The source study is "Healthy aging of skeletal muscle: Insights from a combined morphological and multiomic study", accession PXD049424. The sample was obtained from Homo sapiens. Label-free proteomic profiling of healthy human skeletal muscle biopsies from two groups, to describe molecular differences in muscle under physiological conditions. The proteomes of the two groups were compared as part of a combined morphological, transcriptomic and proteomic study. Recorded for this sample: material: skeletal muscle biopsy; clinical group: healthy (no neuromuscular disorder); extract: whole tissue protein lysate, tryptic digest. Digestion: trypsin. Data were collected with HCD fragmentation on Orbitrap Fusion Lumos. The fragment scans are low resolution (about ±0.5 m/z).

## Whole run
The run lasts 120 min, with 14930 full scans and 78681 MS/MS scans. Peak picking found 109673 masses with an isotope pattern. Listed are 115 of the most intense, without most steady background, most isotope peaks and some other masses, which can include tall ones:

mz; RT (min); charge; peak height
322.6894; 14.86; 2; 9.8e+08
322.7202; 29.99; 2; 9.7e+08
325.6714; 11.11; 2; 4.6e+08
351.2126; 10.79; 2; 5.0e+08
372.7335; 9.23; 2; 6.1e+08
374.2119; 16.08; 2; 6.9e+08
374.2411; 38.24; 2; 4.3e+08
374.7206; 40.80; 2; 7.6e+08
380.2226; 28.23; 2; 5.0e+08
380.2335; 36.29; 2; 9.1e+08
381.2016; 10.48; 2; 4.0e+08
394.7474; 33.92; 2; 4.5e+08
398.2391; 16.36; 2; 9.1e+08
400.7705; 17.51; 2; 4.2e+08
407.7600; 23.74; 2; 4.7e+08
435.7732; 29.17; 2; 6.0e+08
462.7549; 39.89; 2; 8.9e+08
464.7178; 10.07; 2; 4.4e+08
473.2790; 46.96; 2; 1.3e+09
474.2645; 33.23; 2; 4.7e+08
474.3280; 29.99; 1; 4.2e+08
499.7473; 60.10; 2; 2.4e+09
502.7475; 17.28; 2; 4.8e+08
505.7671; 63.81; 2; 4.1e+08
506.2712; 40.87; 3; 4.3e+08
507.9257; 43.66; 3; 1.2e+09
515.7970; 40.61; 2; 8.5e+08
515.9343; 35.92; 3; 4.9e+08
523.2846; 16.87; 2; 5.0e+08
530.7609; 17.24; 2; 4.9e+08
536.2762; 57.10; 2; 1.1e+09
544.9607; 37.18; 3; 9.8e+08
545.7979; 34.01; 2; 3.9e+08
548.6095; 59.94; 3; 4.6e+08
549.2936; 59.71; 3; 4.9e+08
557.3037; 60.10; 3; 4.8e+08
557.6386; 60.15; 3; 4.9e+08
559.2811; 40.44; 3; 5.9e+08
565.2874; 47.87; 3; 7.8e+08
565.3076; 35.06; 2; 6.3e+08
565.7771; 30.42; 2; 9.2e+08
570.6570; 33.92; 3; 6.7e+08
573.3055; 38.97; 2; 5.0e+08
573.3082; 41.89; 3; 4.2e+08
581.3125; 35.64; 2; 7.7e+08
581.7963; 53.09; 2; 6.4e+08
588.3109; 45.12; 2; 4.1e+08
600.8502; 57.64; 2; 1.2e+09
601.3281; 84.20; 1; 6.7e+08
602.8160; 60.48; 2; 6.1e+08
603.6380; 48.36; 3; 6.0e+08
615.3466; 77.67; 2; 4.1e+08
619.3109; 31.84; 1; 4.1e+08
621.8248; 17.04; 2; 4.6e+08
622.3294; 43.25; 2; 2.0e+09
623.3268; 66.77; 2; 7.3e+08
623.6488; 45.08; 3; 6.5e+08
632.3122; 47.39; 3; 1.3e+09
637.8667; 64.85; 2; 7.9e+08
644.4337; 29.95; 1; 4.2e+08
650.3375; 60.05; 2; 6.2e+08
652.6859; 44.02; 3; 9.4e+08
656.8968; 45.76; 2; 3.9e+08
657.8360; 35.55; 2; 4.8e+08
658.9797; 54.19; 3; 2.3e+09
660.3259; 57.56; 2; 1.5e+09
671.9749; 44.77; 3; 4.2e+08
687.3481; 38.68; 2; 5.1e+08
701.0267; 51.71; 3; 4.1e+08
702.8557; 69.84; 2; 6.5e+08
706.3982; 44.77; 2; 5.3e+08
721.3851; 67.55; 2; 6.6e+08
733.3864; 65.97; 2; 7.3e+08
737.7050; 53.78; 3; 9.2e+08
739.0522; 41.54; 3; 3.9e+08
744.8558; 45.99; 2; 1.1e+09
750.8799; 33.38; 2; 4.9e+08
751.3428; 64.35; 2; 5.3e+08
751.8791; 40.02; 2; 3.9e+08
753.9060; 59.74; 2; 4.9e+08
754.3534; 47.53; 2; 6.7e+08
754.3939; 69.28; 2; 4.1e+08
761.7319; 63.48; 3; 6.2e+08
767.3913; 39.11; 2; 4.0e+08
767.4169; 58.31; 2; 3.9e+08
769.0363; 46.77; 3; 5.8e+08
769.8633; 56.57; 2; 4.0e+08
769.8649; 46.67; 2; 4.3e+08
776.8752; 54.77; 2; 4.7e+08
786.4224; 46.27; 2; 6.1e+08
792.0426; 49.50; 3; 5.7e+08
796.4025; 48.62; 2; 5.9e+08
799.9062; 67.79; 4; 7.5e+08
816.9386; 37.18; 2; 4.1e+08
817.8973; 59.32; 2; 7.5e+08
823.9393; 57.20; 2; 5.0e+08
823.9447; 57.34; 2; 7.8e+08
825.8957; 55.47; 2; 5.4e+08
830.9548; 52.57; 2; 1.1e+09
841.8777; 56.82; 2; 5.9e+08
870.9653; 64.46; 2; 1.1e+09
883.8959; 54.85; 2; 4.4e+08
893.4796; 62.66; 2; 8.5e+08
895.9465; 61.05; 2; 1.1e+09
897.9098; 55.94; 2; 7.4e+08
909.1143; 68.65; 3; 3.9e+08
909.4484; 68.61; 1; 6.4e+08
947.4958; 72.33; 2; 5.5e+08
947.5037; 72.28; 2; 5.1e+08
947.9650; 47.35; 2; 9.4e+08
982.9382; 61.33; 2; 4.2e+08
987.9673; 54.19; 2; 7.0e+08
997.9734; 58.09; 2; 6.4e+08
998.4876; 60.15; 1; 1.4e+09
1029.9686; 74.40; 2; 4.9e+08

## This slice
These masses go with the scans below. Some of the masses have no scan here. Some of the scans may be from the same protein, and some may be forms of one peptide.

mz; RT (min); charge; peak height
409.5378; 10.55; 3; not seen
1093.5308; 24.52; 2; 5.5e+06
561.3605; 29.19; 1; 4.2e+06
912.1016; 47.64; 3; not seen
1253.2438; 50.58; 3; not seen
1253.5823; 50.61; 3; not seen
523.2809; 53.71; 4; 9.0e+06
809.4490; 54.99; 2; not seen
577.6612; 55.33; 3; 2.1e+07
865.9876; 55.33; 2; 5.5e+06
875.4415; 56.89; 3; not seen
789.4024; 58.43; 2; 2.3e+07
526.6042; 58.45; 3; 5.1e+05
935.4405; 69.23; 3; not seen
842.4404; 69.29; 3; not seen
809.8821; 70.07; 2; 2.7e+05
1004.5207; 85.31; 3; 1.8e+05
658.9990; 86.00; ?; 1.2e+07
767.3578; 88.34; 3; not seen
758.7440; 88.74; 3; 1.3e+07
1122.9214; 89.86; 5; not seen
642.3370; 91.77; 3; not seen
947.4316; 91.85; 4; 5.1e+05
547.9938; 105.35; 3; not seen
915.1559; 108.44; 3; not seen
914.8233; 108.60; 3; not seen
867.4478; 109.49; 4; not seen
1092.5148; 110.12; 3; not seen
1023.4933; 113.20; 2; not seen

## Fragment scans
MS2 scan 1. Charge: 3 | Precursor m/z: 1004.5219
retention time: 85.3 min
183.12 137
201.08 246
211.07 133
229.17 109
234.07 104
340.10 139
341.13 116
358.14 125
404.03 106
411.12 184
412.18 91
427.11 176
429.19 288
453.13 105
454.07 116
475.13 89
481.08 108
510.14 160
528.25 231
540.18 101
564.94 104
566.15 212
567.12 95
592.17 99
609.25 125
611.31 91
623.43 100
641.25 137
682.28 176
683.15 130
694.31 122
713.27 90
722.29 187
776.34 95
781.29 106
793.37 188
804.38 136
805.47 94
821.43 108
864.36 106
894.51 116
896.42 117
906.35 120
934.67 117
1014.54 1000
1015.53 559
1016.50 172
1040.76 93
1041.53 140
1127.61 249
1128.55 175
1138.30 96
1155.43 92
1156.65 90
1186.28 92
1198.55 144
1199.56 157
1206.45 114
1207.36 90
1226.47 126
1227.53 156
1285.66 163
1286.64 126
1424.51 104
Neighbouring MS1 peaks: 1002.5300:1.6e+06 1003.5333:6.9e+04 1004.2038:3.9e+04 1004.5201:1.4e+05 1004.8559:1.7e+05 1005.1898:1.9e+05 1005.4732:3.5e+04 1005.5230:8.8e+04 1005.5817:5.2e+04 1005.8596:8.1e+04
First choice: EVEAVIPDHCIFASNTSALPISEIAAVSK (prob. 99%)
Source protein: Trifunctional enzyme subunit alpha, mitochondrial (HADHA, P40939)
Assignments:
| m/z | ion |
|---|---|
| 234.07 | y2 |
| 475.13 | y5 |
| 804.38 | y8 |
| 1014.54 | y10 |
| 1127.61 | y11 |
| 1198.55 | y12 |
| 1285.66 | y13 |
| 694.31 | y14²⁺ |
| 1186.28 | y23²⁺ |
| 358.14 | b3 |
| 429.19 | b4 |
| 528.25 | b5 |
| 641.25 | b6 |
| 1206.45 | b11 |
| 864.36 | b16²⁺ |
| 211.07 | b2-H2O |
| 340.10 | b3-H2O |
| 411.12 | b4-H2O |
| 510.14 | b5-H2O |
| 201.08 | a2 |
| 1015.53 | y10 M+1 |
| 1128.55 | y11 M+1 |
| 1207.36 | b11 M+1 |
| 1286.64 | y13 M+1 |

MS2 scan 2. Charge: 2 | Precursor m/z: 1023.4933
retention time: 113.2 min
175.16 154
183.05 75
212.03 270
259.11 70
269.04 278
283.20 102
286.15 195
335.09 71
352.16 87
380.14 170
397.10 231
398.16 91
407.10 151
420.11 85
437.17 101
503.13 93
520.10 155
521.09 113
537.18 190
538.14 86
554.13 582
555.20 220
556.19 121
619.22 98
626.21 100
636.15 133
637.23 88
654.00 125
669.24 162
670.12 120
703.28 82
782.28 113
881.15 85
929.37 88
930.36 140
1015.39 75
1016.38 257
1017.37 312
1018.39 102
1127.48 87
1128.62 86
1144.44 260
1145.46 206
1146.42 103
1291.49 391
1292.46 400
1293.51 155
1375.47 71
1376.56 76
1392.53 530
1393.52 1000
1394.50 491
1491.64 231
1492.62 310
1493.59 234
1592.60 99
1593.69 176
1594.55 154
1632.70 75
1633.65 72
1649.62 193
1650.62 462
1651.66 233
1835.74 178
First choice: PNGQGTVTFQSFIDFMTR (prob. 99%)
Source protein: Alpha-actinin-2 (ACTN2, P35609)
Assignments:
| m/z | ion |
|---|---|
| 175.16 | y1 |
| 407.10 | y3 |
| 554.13 | y4 |
| 669.24 | y5 |
| 782.28 | y6 |
| 929.37 | y7 |
| 1016.38 | y8 |
| 1144.44 | y9 |
| 1291.49 | y10 |
| 1392.53 | y11 |
| 1491.64 | y12 |
| 1592.60 | y13 |
| 1649.62 | y14 |
| 212.03 | b2 |
| 269.04 | b3 |
| 397.10 | b4 |
| 555.20 | b6 |
| 1492.62 | b14 |
| 259.11 | y2-NH3 |
| 1127.48 | y9-NH3 |
| 1375.47 | y11-NH3 |
| 1632.70 | y14-NH3 |
| 380.14 | b4-NH3 |
| 437.17 | b5-NH3 |
| 636.15 | b7-H2O |
| 626.21 | a7 |
| 537.18 | b6-H2O or y4-NH3 |
| 1015.39 | precursor-NH3²⁺ |
| 1145.46 | y9 M+1 |
| 1292.46 | y10 M+1 |
| 1376.56 | y11-NH3 M+1 |
| 1493.59 | b14 M+1 |
| 1633.65 | y14-NH3 M+1 |

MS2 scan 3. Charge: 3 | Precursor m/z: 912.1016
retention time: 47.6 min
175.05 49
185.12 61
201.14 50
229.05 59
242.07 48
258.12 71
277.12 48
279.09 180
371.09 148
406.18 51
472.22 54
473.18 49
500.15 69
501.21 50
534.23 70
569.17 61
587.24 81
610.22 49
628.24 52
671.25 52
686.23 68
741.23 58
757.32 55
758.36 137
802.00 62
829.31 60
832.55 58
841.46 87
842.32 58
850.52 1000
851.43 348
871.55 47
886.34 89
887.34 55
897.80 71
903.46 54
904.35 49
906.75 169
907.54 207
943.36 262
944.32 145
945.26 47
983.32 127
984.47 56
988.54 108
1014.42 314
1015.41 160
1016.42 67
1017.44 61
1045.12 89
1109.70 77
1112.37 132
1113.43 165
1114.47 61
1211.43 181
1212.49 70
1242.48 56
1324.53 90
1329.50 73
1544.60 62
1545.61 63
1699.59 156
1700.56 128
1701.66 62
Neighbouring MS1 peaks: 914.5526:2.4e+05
First choice: WATRELYIPSGESEVAGGASHSSGQR selected as M+2 (prob. 90%)
Source protein: Synemin (SYNM, O15061)
Assignments:
| m/z | ion |
|---|---|
| 175.05 | y1 |
| 534.23 | y5 |
| 671.25 | y6 |
| 829.31 | y8 |
| 886.34 | y9 |
| 943.36 | y10 |
| 472.22 | y10²⁺ |
| 1014.42 | y11 |
| 1113.43 | y12 |
| 1242.48 | y13 |
| 1329.50 | y14 |
| 1699.59 | y18 |
| 850.52 | y18²⁺ |
| 906.75 | y19²⁺ |
| 988.54 | y20²⁺ |
| 1045.12 | y21²⁺ |
| 1109.70 | y22²⁺ |
| 757.32 | b6 |
| 741.23 | y7-NH3 |
| 841.46 | y18-H2O²⁺ |
| 897.80 | y19-H2O²⁺ |
| 903.46 | b7-NH3 |
| 758.36 | y7 or y16²⁺ |
| 887.34 | y9 M+1 |
| 944.32 | y10 M+1 |
| 1015.41 | y11 M+1 |
| 1114.47 | y12 M+1 |
| 1700.56 | y18 M+1 |

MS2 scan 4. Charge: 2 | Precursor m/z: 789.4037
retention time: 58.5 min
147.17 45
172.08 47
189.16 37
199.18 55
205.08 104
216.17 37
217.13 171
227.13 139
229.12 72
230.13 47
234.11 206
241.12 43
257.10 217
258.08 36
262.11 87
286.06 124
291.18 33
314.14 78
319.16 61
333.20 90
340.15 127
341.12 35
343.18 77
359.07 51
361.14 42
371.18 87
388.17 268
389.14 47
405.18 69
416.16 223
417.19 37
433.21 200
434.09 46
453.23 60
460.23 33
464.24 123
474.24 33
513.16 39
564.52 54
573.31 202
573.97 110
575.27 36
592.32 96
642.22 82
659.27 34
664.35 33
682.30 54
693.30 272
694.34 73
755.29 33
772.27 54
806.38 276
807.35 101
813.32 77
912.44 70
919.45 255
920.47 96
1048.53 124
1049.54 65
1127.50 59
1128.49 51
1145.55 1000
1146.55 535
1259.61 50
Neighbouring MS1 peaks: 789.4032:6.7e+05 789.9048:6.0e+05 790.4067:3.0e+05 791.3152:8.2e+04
First choice: FGGGNPELLTQMVSK (prob. 99%)
Source protein: Trifunctional enzyme subunit alpha, mitochondrial (HADHA, P40939)
Assignments:
| m/z | ion |
|---|---|
| 147.17 | y1 |
| 333.20 | y3 |
| 464.24 | y4 |
| 592.32 | y5 |
| 693.30 | y6 |
| 806.38 | y7 |
| 919.45 | y8 |
| 460.23 | y8²⁺ |
| 1048.53 | y9 |
| 1145.55 | y10 |
| 573.31 | y10²⁺ |
| 1259.61 | y11 |
| 205.08 | b2 |
| 262.11 | b3 |
| 319.16 | b4 |
| 433.21 | b5 |
| 659.27 | b7 |
| 772.27 | b8 |
| 216.17 | y2-H2O |
| 217.13 | y2-NH3 |
| 575.27 | y5-NH3 |
| 1127.50 | y10-H2O |
| 416.16 | b5-NH3 |
| 513.16 | b6-NH3 |
| 642.22 | b7-NH3 |
| 755.29 | b8-NH3 |
| 291.18 | a4 |
| 405.18 | a5 |
| 234.11 | y2 or a3 |
| 417.19 | b5-NH3 M+1 |
| 434.09 | b5 M+1 |
| 694.34 | y6 M+1 |
| 807.35 | y7 M+1 |
| 920.47 | y8 M+1 |
| 1049.54 | y9 M+1 |
| 1146.55 | y10 M+1 |

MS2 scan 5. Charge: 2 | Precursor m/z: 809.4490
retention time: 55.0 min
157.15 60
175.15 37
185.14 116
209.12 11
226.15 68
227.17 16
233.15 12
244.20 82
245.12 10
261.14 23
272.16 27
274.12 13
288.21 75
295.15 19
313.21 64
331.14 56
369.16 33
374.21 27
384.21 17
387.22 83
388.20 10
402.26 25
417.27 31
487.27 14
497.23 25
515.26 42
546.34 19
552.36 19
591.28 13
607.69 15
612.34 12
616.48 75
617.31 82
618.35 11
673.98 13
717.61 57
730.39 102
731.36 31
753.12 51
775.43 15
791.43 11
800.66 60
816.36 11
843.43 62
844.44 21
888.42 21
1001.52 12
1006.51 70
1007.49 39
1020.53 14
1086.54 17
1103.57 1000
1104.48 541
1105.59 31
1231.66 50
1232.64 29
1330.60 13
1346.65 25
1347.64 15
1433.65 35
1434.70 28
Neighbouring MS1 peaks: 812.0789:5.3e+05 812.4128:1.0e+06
First choice: LASDKPYILAEELR (prob. 99%)
Source protein: Alpha-actinin-2 (ACTN2, P35609)
Assignments:
| m/z | ion |
|---|---|
| 175.15 | y1 |
| 288.21 | y2 |
| 417.27 | y3 |
| 617.31 | y5 |
| 730.39 | y6 |
| 843.43 | y7 |
| 1006.51 | y8 |
| 1103.57 | y9 |
| 1231.66 | y10 |
| 616.48 | y10²⁺ |
| 1346.65 | y11 |
| 1433.65 | y12 |
| 717.61 | y12²⁺ |
| 753.12 | y13²⁺ |
| 185.14 | b2 |
| 272.16 | b3 |
| 387.22 | b4 |
| 515.26 | b5 |
| 612.34 | b6 |
| 775.43 | b7 |
| 888.42 | b8 |
| 1001.52 | b9 |
| 369.16 | b4-H2O |
| 497.23 | b5-H2O |
| 244.20 | a3 |
| 388.20 | b4 M+1 |
| 618.35 | y5 M+1 |
| 731.36 | y6 M+1 |
| 844.44 | y7 M+1 |
| 1007.49 | y8 M+1 |
| 1104.48 | y9 M+1 |
| 1232.64 | y10 M+1 |
| 1347.64 | y11 M+1 |
| 1434.70 | y12 M+1 |

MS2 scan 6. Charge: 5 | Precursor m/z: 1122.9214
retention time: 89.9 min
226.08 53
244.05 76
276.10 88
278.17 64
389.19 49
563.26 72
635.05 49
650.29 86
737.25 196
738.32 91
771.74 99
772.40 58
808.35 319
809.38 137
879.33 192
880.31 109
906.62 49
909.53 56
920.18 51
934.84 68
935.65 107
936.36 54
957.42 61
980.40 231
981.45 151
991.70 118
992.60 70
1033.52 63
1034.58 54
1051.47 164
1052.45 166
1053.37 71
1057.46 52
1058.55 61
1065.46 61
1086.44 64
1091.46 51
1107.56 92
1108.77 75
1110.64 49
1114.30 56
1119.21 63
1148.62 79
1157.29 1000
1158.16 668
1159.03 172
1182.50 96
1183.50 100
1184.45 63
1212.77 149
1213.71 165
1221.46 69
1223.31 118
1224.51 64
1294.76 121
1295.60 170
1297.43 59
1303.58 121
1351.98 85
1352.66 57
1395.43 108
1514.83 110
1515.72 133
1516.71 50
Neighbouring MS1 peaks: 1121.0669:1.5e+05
First choice: not identified

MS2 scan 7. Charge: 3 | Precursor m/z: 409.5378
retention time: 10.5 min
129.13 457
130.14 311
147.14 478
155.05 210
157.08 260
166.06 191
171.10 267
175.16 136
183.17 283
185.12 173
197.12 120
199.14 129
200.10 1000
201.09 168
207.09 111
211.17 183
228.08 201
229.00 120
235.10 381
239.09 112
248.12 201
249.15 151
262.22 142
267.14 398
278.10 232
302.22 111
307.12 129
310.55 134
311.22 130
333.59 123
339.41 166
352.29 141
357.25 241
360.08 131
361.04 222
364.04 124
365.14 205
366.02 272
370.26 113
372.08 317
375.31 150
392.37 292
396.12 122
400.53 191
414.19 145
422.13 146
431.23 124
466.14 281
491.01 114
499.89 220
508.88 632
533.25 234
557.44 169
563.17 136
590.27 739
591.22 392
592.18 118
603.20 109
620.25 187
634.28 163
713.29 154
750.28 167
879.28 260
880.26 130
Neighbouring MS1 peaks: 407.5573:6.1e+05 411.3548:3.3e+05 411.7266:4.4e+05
First choice: IPHEFHTSMK (prob. 99%)
Source protein: Synemin (SYNM, O15061)
Assignments:
| m/z | ion |
|---|---|
| 147.14 | y1 |
| 278.10 | y2 |
| 365.14 | y3 |
| 466.14 | y4 |
| 603.20 | y5 |
| 302.22 | y5²⁺ |
| 750.28 | y6 |
| 879.28 | y7 |
| 508.88 | y8²⁺ |
| 557.44 | y9²⁺ |
| 211.17 | b2 |
| 239.09 | b4²⁺ |
| 129.13 | y1-H2O |
| 183.17 | a2 or y3²⁺ |
| 372.08 | y9³⁺ or b6-H2O²⁺ |
| 880.26 | y7 M+1 |

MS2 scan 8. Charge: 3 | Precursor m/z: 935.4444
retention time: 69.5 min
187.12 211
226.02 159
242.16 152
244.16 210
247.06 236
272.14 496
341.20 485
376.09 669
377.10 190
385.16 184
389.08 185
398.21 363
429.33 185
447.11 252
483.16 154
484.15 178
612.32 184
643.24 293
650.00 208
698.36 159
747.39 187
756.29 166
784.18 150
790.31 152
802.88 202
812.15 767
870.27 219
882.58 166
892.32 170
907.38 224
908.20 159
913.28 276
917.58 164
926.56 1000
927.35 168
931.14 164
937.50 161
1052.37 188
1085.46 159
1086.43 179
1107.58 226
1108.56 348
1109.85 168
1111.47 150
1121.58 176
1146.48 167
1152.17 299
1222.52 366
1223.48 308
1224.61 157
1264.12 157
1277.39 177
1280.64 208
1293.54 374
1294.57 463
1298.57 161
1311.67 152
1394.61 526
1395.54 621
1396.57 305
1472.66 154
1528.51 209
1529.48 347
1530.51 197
First choice: not identified

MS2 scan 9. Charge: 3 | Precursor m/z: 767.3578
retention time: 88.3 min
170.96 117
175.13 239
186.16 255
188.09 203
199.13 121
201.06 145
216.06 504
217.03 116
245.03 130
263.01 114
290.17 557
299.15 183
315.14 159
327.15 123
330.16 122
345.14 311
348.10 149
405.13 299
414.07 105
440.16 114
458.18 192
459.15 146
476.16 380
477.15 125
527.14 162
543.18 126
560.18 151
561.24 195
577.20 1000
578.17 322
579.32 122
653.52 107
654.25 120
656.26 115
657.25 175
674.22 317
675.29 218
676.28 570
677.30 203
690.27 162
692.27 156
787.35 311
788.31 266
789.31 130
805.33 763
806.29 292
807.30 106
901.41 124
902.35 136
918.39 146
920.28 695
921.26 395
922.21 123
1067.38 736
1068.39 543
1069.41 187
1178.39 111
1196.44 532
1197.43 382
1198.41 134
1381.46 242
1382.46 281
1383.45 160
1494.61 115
First choice: NTEISFILGQEFDEVTADDR selected as M+1 (prob. 50%); NTEISFILGQ[Deamidated]EFDEVTADDR (prob. 20%)
A deamidated peptide is hard to tell from a heavier isotope of the unmodified one.
Source protein: Fatty acid-binding protein, adipocyte (FABP4, P15090), if the peptide is right
Assignments, taking the likeliest candidate:
| m/z | ion |
|---|---|
| 175.13 | y1 |
| 290.17 | y2 |
| 405.13 | y3 |
| 476.16 | y4 |
| 577.20 | y5 |
| 676.28 | y6 |
| 920.28 | y8 |
| 1067.38 | y9 |
| 1196.44 | y10 |
| 1381.46 | y12 |
| 216.06 | b2 |
| 345.14 | b3 |
| 458.18 | b4 |
| 692.27 | b6 |
| 918.39 | b8 |
| 690.27 | b12²⁺ |
| 560.18 | y5-NH3 |
| 902.35 | y8-H2O |
| 327.15 | b3-H2O |
| 440.16 | b4-H2O |
| 527.14 | b5-H2O |
| 674.22 | b6-H2O |
| 901.41 | b8-NH3 |
| 188.09 | a2 |
| 787.35 | b7-H2O or y7-H2O |
| 805.33 | y7 or b7 |
| 1494.61 | y13 or b13 |
| 477.15 | y4 M+1 |
| 578.17 | y5 M+1 |
| 677.30 | y6 M+1 |
| 921.26 | y8 M+1 |
| 1068.39 | y9 M+1 |
| 1197.43 | y10 M+1 |

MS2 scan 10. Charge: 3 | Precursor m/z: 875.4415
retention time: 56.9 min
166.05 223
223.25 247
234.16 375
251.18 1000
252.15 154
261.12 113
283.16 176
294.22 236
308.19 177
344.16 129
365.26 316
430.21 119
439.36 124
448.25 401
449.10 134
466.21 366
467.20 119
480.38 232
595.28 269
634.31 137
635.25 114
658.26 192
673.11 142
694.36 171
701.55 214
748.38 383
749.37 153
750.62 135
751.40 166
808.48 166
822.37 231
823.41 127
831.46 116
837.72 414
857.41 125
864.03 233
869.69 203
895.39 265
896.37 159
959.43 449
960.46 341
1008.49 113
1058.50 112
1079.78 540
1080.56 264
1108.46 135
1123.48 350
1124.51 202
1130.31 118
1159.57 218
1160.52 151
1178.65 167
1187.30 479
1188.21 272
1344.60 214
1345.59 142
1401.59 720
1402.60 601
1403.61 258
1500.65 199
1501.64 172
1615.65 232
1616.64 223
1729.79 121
First choice: LHGGTPANFLDVGGGATVHQVTEAFK selected as M+1 (prob. 55%); LHGGTPAN[Deamidated]FLDVGGGATVHQVTEAFK (prob. 10%); LHGGTPANFLDVGGGATVHQ[Deamidated]VTEAFK (prob. 5%)
Source protein: Succinate--CoA ligase [ADP-forming] subunit beta, mitochondrial (SUCLA2, Q9P2R7), if the peptide is right
Assignments, taking the likeliest candidate:
| m/z | ion |
|---|---|
| 294.22 | y2 |
| 595.28 | y5 |
| 694.36 | y6 |
| 822.37 | y7 |
| 959.43 | y8 |
| 480.38 | y8²⁺ |
| 1058.50 | y9 |
| 1159.57 | y10 |
| 1344.60 | y13 |
| 673.11 | y13²⁺ |
| 1401.59 | y14 |
| 701.55 | y14²⁺ |
| 1500.65 | y15 |
| 1615.65 | y16 |
| 808.48 | y16²⁺ |
| 1079.78 | y21²⁺ |
| 1187.30 | y24²⁺ |
| 837.72 | y25³⁺ |
| 251.18 | b2 |
| 308.19 | b3 |
| 466.21 | b5 |
| 634.31 | b7 |
| 748.38 | b8 |
| 895.39 | b9 |
| 1008.49 | b10 |
| 1123.48 | b11 |
| 365.26 | y3 or b4 |
| 448.25 | b9²⁺ or b5-H2O |
| 1130.31 | y22²⁺ or b23²⁺ |
| 467.20 | b5 M+1 |
| 749.37 | b8 M+1 |
| 823.41 | y7 M+1 |
| 896.37 | b9 M+1 |
| 960.46 | y8 M+1 |
| 1124.51 | b11 M+1 |
| 1160.52 | y10 M+1 |
| 1345.59 | y13 M+1 |
| 1402.60 | y14 M+1 |
| 1501.64 | y15 M+1 |
| 1616.64 | y16 M+1 |

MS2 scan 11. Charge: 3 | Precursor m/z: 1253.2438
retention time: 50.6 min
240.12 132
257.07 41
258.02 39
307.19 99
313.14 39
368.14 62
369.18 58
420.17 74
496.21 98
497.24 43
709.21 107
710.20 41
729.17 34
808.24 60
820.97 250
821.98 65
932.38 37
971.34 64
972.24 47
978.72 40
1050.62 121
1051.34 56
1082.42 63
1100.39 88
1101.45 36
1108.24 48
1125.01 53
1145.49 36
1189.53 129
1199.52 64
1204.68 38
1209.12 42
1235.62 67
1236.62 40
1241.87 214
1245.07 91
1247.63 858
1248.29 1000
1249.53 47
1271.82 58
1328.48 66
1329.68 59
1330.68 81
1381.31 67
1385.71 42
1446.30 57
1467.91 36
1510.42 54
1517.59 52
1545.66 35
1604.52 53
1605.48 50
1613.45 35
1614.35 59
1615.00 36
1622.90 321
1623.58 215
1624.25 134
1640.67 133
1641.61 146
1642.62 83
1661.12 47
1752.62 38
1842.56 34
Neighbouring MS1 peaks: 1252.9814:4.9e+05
First choice: QQEKPEGAETTAATTN[Deamidated]GSLSDPSKEVEYVC[Carbamidomethyl]ELC[Carbamidomethyl]K (prob. 95%)
Source protein: LIM and cysteine-rich domains protein 1 (LMCD1, Q9NZU5)
Assignments:
| m/z | ion |
|---|---|
| 307.19 | y2 |
| 420.17 | y3 |
| 709.21 | y5 |
| 808.24 | y6 |
| 971.34 | y7 |
| 1100.39 | y8 |
| 1328.48 | y10 |
| 1640.67 | y13 |
| 1209.12 | y21²⁺ |
| 1330.68 | y24²⁺ |
| 1381.31 | y25²⁺ |
| 1622.90 | y30²⁺ |
| 257.07 | b2 |
| 1623.58 | y13-NH3 |
| 1235.62 | y22-H2O²⁺ |
| 240.12 | b2-NH3 |
| 368.14 | b3-H2O |
| 496.21 | b4-H2O |
| 1641.61 | b16-NH3 |
| 820.97 | y13²⁺ or b16-H2O²⁺ |
| 1050.62 | y18²⁺ or b21-H2O²⁺ |
| 710.20 | y5 M+1 |
| 972.24 | y7 M+1 |
| 1101.45 | y8 M+1 |
| 1642.62 | b16-NH3 M+1 |

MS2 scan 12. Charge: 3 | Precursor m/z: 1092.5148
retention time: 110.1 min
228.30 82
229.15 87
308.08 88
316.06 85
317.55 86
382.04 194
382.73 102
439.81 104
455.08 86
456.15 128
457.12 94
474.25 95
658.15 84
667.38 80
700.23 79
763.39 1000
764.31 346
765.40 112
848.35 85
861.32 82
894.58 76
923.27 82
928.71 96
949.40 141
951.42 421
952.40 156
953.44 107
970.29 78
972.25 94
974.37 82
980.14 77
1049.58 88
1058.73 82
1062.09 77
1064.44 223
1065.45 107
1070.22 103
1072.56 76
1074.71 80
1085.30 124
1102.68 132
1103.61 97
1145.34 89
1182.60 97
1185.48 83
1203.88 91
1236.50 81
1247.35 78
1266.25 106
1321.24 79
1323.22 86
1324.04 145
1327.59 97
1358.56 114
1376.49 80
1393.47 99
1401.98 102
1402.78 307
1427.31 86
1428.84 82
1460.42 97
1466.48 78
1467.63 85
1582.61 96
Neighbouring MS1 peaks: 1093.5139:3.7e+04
First choice: EDPMSAYFLQFDHLDSEWLGMPPLPSPR (prob. 99%)
Source protein: Kelch-like protein 40 (KLHL40, Q2TBA0)
Assignments:
| m/z | ion |
|---|---|
| 456.15 | y4 |
| 763.39 | y7 |
| 894.58 | y8 |
| 951.42 | y9 |
| 1064.44 | y10 |
| 1466.48 | y13 |
| 974.37 | y17²⁺ |
| 1323.22 | y22²⁺ |
| 1358.56 | y23²⁺ |
| 1467.63 | y25²⁺ |
| 1049.58 | y27³⁺ |
| 316.06 | b6²⁺ |
| 949.40 | b16²⁺ |
| 1102.68 | y19-H2O²⁺ |
| 455.08 | b4-H2O |
| 923.27 | b8-H2O |
| 848.35 | y15²⁺ or b14²⁺ |
| 1182.60 | b20-H2O²⁺ or b10 |
| 764.31 | y7 M+1 |
| 952.40 | y9 M+1 |
| 1065.45 | y10 M+1 |

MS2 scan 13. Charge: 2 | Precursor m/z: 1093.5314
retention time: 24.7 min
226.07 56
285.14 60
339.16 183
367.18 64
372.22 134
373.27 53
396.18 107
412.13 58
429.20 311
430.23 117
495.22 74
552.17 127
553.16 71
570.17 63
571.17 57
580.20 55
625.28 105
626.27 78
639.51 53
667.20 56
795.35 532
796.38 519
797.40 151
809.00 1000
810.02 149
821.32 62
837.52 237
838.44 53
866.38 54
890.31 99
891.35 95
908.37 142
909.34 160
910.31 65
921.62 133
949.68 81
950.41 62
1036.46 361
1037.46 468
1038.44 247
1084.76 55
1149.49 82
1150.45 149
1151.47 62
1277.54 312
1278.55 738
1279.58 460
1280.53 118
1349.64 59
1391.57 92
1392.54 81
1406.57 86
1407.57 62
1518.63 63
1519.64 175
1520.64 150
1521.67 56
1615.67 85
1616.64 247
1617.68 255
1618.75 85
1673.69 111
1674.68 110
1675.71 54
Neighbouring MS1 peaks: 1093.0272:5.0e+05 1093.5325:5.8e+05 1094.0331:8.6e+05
First choice: EHDERIKQ[Deamidated]LQVELC[Carbamidomethyl]EMK (prob. 20%); EHDERIKQLQ[Deamidated]VELC[Carbamidomethyl]EMK (prob. 15%)
Same sequence; the site is what is uncertain.
Source protein: Golgin subfamily B member 1 (GOLGB1, Q14789), if the peptide is right
Assignments, taking the likeliest candidate:
| m/z | ion |
|---|---|
| 1036.46 | y8 |
| 1149.49 | y9 |
| 1278.55 | y10 |
| 1406.57 | y11 |
| 1519.64 | y12 |
| 667.20 | b5 |
| 1037.46 | b8 |
| 1150.45 | b9 |
| 1349.64 | a11 |
| 908.37 | y7 or b7 |
| 1038.44 | b8 M+1 |
| 1151.47 | b9 M+1 |
| 1279.58 | y10 M+1 |
| 1407.57 | y11 M+1 |
| 1520.64 | y12 M+1 |

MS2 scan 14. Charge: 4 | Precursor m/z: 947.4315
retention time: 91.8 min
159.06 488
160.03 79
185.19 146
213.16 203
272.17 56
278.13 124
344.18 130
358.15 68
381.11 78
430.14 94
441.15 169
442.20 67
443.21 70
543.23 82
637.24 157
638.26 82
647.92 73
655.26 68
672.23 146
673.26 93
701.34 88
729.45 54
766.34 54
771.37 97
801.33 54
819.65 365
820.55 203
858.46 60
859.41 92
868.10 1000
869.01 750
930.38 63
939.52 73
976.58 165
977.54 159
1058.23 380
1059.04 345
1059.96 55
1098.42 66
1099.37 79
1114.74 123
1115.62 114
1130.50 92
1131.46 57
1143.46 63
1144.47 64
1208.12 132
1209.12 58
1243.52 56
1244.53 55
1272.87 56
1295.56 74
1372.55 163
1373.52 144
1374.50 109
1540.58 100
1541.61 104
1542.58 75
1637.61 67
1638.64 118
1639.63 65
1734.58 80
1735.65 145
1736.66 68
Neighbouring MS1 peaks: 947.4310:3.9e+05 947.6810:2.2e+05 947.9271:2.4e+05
First choice: unknown

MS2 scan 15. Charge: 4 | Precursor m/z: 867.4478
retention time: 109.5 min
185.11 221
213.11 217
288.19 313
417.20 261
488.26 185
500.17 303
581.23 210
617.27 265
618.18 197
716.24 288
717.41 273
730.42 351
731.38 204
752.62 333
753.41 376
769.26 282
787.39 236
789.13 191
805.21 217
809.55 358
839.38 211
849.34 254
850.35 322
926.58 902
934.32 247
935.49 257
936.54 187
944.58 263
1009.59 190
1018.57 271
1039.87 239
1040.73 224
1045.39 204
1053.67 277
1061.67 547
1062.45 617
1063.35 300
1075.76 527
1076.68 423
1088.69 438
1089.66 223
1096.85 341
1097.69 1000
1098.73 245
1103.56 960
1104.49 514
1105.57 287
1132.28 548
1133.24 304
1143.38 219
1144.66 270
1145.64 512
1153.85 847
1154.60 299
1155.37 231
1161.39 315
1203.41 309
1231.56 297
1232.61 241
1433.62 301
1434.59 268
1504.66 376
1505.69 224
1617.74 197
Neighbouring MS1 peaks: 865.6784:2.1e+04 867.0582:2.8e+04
Against scan 5, the neutral mass is about 1848.88 Da heavier. The peaks in common include scan 5's y2, y5, y6, y9 and y12.
First choice: ETADTDTAEQVIASFR[Deamidated]ILASDKPYILAEELR (prob. 85%)
Source protein: Alpha-actinin-2 (ACTN2, P35609)
Assignments:
| m/z | ion |
|---|---|
| 288.19 | y2 |
| 617.27 | y5 |
| 730.42 | y6 |
| 1103.56 | y9 |
| 1433.62 | y12 |
| 1504.66 | y13 |
| 1617.74 | y14 |
| 809.55 | y14²⁺ |
| 944.58 | y16²⁺ |
| 1061.67 | y18²⁺ |
| 1096.85 | y19²⁺ |
| 1153.85 | y20²⁺ |
| 1203.41 | y21²⁺ |
| 805.21 | b8 |
| 934.32 | b9 |
| 1062.45 | b10 |
| 1161.39 | b11 |
| 581.23 | b11²⁺ |
| 935.49 | y16-H2O²⁺ |
| 213.11 | b2-H2O |
| 500.17 | b5-H2O |
| 716.24 | b7-H2O |
| 787.39 | b8-H2O |
| 1045.39 | b10-NH3 |
| 1143.38 | b11-H2O |
| 417.20 | y3 or b4 |
| 1231.56 | y10 or b23²⁺ |
| 731.38 | y6 M+1 |
| 1063.35 | b10 M+1 |
| 1104.49 | y9 M+1 |
| 1434.59 | y12 M+1 |
| 1505.69 | y13 M+1 |

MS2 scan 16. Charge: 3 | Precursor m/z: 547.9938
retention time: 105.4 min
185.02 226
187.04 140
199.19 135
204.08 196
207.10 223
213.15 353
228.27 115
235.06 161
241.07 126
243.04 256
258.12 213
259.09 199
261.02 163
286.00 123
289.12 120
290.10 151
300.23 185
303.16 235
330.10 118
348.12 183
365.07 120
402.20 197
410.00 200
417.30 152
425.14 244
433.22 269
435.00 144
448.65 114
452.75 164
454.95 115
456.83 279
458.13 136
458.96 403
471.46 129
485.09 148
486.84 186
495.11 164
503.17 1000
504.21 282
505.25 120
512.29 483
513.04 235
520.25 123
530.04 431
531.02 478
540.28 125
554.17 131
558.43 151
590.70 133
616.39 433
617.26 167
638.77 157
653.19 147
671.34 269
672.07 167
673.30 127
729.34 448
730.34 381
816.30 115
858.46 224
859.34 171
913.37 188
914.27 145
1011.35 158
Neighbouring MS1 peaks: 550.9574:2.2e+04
First choice: LVESELLEILTVVGK (prob. 99%)
Source protein: Protein unc-45 homolog B (UNC45B, Q8IWX7)
Assignments:
| m/z | ion |
|---|---|
| 204.08 | y2 |
| 303.16 | y3 |
| 402.20 | y4 |
| 503.17 | y5 |
| 616.39 | y6 |
| 729.34 | y7 |
| 858.46 | y8 |
| 213.15 | b2 |
| 671.34 | b6 |
| 913.37 | b8 |
| 187.04 | y2-NH3 |
| 504.21 | y5 M+1 |
| 617.26 | y6 M+1 |

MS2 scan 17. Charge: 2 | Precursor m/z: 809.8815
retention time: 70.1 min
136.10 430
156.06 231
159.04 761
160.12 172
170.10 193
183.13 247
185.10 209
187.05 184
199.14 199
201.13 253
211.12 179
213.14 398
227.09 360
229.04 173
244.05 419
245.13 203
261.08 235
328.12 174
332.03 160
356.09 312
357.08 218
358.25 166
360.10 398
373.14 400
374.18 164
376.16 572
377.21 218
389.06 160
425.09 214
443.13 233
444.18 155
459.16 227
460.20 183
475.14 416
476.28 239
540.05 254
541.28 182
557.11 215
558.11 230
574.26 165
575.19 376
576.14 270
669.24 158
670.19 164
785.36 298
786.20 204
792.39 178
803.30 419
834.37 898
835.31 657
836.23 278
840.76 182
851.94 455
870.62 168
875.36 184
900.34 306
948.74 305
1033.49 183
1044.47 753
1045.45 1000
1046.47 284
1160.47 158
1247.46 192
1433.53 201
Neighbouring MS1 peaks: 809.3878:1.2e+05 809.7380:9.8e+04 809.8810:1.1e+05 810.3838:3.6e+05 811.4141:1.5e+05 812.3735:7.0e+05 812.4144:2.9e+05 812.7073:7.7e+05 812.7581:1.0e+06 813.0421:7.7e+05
First choice: WGESDPLPYVVYGH (prob. 99%)
Source protein: Kelch-like protein 40 (KLHL40, Q2TBA0)
Assignments:
| m/z | ion |
|---|---|
| 156.06 | y1 |
| 213.14 | y2 |
| 376.16 | y3 |
| 475.14 | y4 |
| 574.26 | y5 |
| 834.37 | y7 |
| 1044.47 | y9 |
| 244.05 | b2 |
| 373.14 | b3 |
| 460.20 | b4 |
| 575.19 | b5 |
| 785.36 | b7 |
| 1045.45 | b9 |
| 443.13 | b4-NH3 |
| 557.11 | b5-H2O |
| 136.10 | immonium Y |
| 1046.47 | b9 M+1 |

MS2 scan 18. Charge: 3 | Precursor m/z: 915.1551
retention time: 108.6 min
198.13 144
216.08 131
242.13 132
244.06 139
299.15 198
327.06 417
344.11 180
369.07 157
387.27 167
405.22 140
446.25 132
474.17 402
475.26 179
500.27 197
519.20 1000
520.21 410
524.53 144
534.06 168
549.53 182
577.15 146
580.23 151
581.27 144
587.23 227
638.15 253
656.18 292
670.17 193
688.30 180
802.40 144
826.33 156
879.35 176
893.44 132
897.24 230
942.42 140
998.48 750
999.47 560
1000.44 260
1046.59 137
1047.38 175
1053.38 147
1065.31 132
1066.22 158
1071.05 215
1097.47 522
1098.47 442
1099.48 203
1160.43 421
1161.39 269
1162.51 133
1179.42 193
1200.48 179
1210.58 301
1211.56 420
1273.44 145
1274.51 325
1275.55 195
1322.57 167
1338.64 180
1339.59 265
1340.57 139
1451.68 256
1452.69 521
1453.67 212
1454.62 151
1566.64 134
First choice: QSGAFLSTSEGLILQLVGDAVHPQFK selected as M+1 (prob. 75%)
Source protein: Isochorismatase domain-containing protein 2 (ISOC2, Q96AB3), if the peptide is right
Assignments:
| m/z | ion |
|---|---|
| 519.20 | y4 |
| 656.18 | y5 |
| 826.33 | y7 |
| 998.48 | y9 |
| 1097.47 | y10 |
| 1210.58 | y11 |
| 1338.64 | y12 |
| 1451.68 | y13 |
| 1200.48 | y22²⁺ |
| 216.08 | b2 |
| 344.11 | b4 |
| 879.35 | b9 |
| 1065.31 | b11 |
| 327.06 | b4-NH3 |
| 474.17 | b5-NH3 |
| 587.23 | b6-NH3 |
| 1047.38 | b11-H2O |
| 1160.43 | b12-H2O |
| 520.21 | y4 M+1 |
| 999.47 | y9 M+1 |
| 1098.47 | y10 M+1 |
| 1161.39 | b12-H2O M+1 |

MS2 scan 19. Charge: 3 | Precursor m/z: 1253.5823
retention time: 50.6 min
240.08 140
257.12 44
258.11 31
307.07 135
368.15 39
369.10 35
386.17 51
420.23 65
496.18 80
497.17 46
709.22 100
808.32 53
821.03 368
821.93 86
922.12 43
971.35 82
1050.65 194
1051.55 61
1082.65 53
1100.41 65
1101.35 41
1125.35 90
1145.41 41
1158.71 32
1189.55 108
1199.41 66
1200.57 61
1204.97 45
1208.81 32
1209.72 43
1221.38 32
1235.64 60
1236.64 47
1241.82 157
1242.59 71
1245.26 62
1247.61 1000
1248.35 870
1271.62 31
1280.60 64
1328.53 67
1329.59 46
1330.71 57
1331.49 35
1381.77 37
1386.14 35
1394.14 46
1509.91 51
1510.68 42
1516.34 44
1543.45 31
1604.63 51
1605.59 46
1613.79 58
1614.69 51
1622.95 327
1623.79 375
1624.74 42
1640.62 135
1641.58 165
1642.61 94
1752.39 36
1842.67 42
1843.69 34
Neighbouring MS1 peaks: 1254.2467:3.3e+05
First choice: QQEKPEGAETTAATTN[Deamidated]GSLSDPSKEVEYVC[Carbamidomethyl]ELC[Carbamidomethyl]K selected as M+1 (prob. 90%)
Source protein: LIM and cysteine-rich domains protein 1 (LMCD1, Q9NZU5)
Assignments:
| m/z | ion |
|---|---|
| 307.07 | y2 |
| 420.23 | y3 |
| 709.22 | y5 |
| 808.32 | y6 |
| 971.35 | y7 |
| 1100.41 | y8 |
| 1328.53 | y10 |
| 821.03 | y13²⁺ |
| 1842.67 | y15 |
| 1158.71 | y20²⁺ |
| 1330.71 | y24²⁺ |
| 1509.91 | y28²⁺ |
| 1622.95 | y30²⁺ |
| 257.12 | b2 |
| 386.17 | b3 |
| 1394.14 | b27²⁺ |
| 1235.64 | y22-H2O²⁺ |
| 1613.79 | y30-H2O²⁺ |
| 240.08 | b2-NH3 |
| 368.15 | b3-H2O |
| 496.18 | b4-H2O |
| 1641.58 | b16-NH3 |
| 1050.65 | y18²⁺ or b21-H2O²⁺ |
| 1640.62 | y13 or b16-H2O |
| 1247.61 | precursor-H2O³⁺ |
| 1101.35 | y8 M+1 |
| 1642.61 | b16-NH3 M+1 |
| 1843.69 | y15 M+1 |

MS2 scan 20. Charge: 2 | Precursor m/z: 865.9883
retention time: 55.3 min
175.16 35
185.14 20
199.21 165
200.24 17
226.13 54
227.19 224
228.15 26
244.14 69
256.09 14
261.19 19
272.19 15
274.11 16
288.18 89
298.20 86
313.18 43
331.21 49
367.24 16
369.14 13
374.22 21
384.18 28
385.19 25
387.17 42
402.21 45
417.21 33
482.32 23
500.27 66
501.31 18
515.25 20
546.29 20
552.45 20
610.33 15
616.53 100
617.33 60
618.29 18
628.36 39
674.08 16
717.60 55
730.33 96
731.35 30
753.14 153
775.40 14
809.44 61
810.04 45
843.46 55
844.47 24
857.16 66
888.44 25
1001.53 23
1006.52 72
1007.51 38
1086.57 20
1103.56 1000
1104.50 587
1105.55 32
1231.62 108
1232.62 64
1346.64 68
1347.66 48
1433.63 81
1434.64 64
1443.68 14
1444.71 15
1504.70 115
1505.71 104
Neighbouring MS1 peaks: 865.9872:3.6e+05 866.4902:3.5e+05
Relative to scan 5, the neutral mass is about 113.08 Da heavier. The peaks in common include that scan's y8, y9, y10, y10²⁺, y11, y12, y12²⁺ and y13²⁺. Moved by the same mass: scan 5's b2 to 298.20 (b3 here), b3 to 385.19 (b4 here), b4 to 500.27 (b5 here), b5 to 628.36 (b6 here), b7 to 888.44 (b8 here).
First choice: ILASDKPYILAEELR (prob. 99%)
Source protein: Alpha-actinin-2 (ACTN2, P35609)
Assignments:
| m/z | ion |
|---|---|
| 175.16 | y1 |
| 288.18 | y2 |
| 417.21 | y3 |
| 546.29 | y4 |
| 617.33 | y5 |
| 730.33 | y6 |
| 843.46 | y7 |
| 1006.52 | y8 |
| 1103.56 | y9 |
| 552.45 | y9²⁺ |
| 1231.62 | y10 |
| 616.53 | y10²⁺ |
| 1346.64 | y11 |
| 1433.63 | y12 |
| 717.60 | y12²⁺ |
| 1504.70 | y13 |
| 753.14 | y13²⁺ |
| 809.44 | y14²⁺ |
| 227.19 | b2 |
| 298.20 | b3 |
| 385.19 | b4 |
| 500.27 | b5 |
| 628.36 | b6 |
| 888.44 | b8 |
| 1001.53 | b9 |
| 1443.68 | b13 |
| 367.24 | b4-H2O |
| 482.32 | b5-H2O |
| 610.33 | b6-H2O |
| 199.21 | a2 |
| 857.16 | precursor-H2O²⁺ |
| 501.31 | b5 M+1 |
| 618.29 | y5 M+1 |
| 731.35 | y6 M+1 |
| 844.47 | y7 M+1 |
| 1007.51 | y8 M+1 |
| 1104.50 | y9 M+1 |
| 1232.62 | y10 M+1 |
| 1347.66 | y11 M+1 |
| 1434.64 | y12 M+1 |
| 1444.71 | b13 M+1 |
| 1505.71 | y13 M+1 |

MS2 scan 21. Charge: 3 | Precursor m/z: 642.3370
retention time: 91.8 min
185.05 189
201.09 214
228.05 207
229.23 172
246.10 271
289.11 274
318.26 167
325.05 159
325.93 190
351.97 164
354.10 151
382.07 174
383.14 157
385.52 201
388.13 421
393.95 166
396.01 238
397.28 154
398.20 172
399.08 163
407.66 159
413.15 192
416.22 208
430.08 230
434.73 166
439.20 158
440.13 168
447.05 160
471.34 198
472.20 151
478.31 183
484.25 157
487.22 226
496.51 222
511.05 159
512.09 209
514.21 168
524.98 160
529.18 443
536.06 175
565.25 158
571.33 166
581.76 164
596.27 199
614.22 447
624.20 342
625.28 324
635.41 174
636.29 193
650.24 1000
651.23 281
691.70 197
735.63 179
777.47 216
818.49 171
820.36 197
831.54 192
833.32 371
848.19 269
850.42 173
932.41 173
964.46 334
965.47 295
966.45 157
First choice: C[Carbamidomethyl]LFGLGEALNSIYVVGGR (prob. 99%)
Source protein: Kelch-like protein 40 (KLHL40, Q2TBA0)
Assignments:
| m/z | ion |
|---|---|
| 289.11 | y3 |
| 388.13 | y4 |
| 487.22 | y5 |
| 650.24 | y6 |
| 850.42 | y8 |
| 964.46 | y9 |
| 581.76 | b11²⁺ |
| 529.18 | b10-H2O²⁺ |
| 246.10 | a2 |
| 820.36 | a8 |
| 636.29 | precursor-H2O³⁺ |
| 651.23 | y6 M+1 |

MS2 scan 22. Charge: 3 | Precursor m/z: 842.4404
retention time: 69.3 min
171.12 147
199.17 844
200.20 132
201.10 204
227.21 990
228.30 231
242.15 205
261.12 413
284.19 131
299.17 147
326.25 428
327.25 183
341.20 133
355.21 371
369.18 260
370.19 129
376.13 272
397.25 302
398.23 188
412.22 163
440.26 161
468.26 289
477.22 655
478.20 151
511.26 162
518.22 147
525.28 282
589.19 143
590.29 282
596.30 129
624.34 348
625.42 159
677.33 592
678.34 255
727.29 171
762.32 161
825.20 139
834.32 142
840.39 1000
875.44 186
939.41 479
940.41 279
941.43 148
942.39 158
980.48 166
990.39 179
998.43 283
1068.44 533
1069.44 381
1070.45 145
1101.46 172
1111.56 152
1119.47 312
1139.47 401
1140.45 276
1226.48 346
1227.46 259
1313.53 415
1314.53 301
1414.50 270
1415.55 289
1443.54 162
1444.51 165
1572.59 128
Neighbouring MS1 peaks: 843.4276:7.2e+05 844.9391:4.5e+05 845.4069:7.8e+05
First choice: IIVAAGVTDTGLTSSAEVYSITDNK (prob. 99%)
Source protein: Kelch-like protein 40 (KLHL40, Q2TBA0)
Assignments:
| m/z | ion |
|---|---|
| 261.12 | y2 |
| 376.13 | y3 |
| 477.22 | y4 |
| 590.29 | y5 |
| 677.33 | y6 |
| 939.41 | y8 |
| 1068.44 | y9 |
| 1139.47 | y10 |
| 1226.48 | y11 |
| 1313.53 | y12 |
| 1414.50 | y13 |
| 227.21 | b2 |
| 326.25 | b3 |
| 397.25 | b4 |
| 468.26 | b5 |
| 525.28 | b6 |
| 624.34 | b7 |
| 998.43 | b11 |
| 1111.56 | b12 |
| 942.39 | y18-H2O²⁺ |
| 980.48 | b11-H2O |
| 199.17 | a2 |
| 369.18 | a4 |
| 440.26 | a5 |
| 834.32 | y16-H2O²⁺ or b18-H2O²⁺ |
| 840.39 | y7 or b9 |
| 478.20 | y4 M+1 |
| 625.42 | b7 M+1 |
| 678.34 | y6 M+1 |
| 940.41 | y8 M+1 |
| 1069.44 | y9 M+1 |
| 1140.45 | y10 M+1 |
| 1227.46 | y11 M+1 |
| 1314.53 | y12 M+1 |
| 1415.55 | y13 M+1 |

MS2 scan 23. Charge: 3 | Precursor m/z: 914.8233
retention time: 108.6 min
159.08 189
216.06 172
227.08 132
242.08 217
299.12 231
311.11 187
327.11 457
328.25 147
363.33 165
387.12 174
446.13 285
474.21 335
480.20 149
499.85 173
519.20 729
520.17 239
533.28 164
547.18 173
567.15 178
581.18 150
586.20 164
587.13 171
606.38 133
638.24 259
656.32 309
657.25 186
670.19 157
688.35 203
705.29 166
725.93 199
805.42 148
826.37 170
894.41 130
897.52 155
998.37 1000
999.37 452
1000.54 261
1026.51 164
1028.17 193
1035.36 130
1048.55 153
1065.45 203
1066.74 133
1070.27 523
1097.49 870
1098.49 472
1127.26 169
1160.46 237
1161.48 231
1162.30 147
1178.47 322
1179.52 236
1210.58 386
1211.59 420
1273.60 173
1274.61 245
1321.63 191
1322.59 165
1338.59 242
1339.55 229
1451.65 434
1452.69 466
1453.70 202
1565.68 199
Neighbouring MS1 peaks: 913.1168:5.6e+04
First choice: QSGAFLSTSEGLILQLVGDAVHPQFK (prob. 99%)
Source protein: Isochorismatase domain-containing protein 2 (ISOC2, Q96AB3)
Assignments:
| m/z | ion |
|---|---|
| 519.20 | y4 |
| 656.32 | y5 |
| 826.37 | y7 |
| 998.37 | y9 |
| 499.85 | y9²⁺ |
| 1097.49 | y10 |
| 1210.58 | y11 |
| 1338.59 | y12 |
| 1451.65 | y13 |
| 1026.51 | y19²⁺ |
| 1070.27 | y20²⁺ |
| 216.06 | b2 |
| 1065.45 | b11 |
| 533.28 | b11²⁺ |
| 1178.47 | b12 |
| 638.24 | y5-H2O |
| 1321.63 | y12-NH3 |
| 327.11 | b4-NH3 |
| 474.21 | b5-NH3 |
| 586.20 | b6-H2O |
| 587.13 | b6-NH3 |
| 1160.46 | b12-H2O |
| 1273.60 | b13-H2O |
| 520.17 | y4 M+1 |
| 999.37 | y9 M+1 |
| 1098.49 | y10 M+1 |
| 1179.52 | b12 M+1 |
| 1322.59 | y12-NH3 M+1 |
| 1339.55 | y12 M+1 |
| 1452.69 | y13 M+1 |

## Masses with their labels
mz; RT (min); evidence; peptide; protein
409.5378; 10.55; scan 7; IPHEFHTSMK; SYNM
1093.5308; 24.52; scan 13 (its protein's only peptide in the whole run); EHDERIKQ[Deamidated]LQVELC[Carbamidomethyl]EMK (only a guess); GOLGB1, if the peptide is right (rests on one peptide)
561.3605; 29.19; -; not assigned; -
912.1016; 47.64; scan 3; WATRELYIPSGESEVAGGASHSSGQR selected as M+2; SYNM
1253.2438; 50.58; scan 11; QQEKPEGAETTAATTN[Deamidated]GSLSDPSKEVEYVC[Carbamidomethyl]ELC[Carbamidomethyl]K; LMCD1
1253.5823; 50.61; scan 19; QQEKPEGAETTAATTN[Deamidated]GSLSDPSKEVEYVC[Carbamidomethyl]ELC[Carbamidomethyl]K selected as M+1; LMCD1
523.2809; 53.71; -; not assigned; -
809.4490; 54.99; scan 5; LASDKPYILAEELR; ACTN2
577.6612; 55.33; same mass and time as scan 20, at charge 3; ILASDKPYILAEELR; ACTN2
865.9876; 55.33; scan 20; ILASDKPYILAEELR; ACTN2
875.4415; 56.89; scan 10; LHGGTPANFLDVGGGATVHQVTEAFK selected as M+1 (uncertain); SUCLA2, if the peptide is right
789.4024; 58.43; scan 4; FGGGNPELLTQMVSK; HADHA
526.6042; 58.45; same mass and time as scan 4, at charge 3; FGGGNPELLTQMVSK; HADHA
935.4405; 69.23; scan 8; not assigned; -
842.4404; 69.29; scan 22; IIVAAGVTDTGLTSSAEVYSITDNK; KLHL40
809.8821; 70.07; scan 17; WGESDPLPYVVYGH; KLHL40
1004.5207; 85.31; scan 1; EVEAVIPDHCIFASNTSALPISEIAAVSK; HADHA
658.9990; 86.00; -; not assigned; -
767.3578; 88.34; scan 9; NTEISFILGQEFDEVTADDR selected as M+1 (only a guess); FABP4, if the peptide is right
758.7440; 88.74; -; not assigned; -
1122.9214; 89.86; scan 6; not assigned; -
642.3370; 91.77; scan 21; C[Carbamidomethyl]LFGLGEALNSIYVVGGR; KLHL40
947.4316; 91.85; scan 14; not assigned; -
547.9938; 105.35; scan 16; LVESELLEILTVVGK; UNC45B
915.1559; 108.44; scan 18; QSGAFLSTSEGLILQLVGDAVHPQFK selected as M+1 (uncertain); ISOC2, if the peptide is right
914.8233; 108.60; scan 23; QSGAFLSTSEGLILQLVGDAVHPQFK; ISOC2
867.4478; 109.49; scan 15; ETADTDTAEQVIASFR[Deamidated]ILASDKPYILAEELR; ACTN2
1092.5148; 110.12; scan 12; EDPMSAYFLQFDHLDSEWLGMPPLPSPR; KLHL40
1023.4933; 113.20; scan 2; PNGQGTVTFQSFIDFMTR; ACTN2

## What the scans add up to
- Scans 1 and 4: 2 peptides of Trifunctional enzyme subunit alpha, mitochondrial (HADHA, P40939). These scans cover residues 461-489 and 611-625 of its 763 residues.
- Scans 2, 5, 15 and 20: 4 peptides of Alpha-actinin-2 (ACTN2, P35609). These scans cover residues 803-851 of its 894 residues.
- Scans 3 and 7: 2 peptides of Synemin (SYNM, O15061). These scans cover residues 929-938 and 1068-1093 of its 1565 residues.
- Scans 12, 17, 21 and 22: 4 peptides of Kelch-like protein 40 (KLHL40, Q2TBA0). These scans cover residues 375-420, 442-455 and 512-536 of its 621 residues.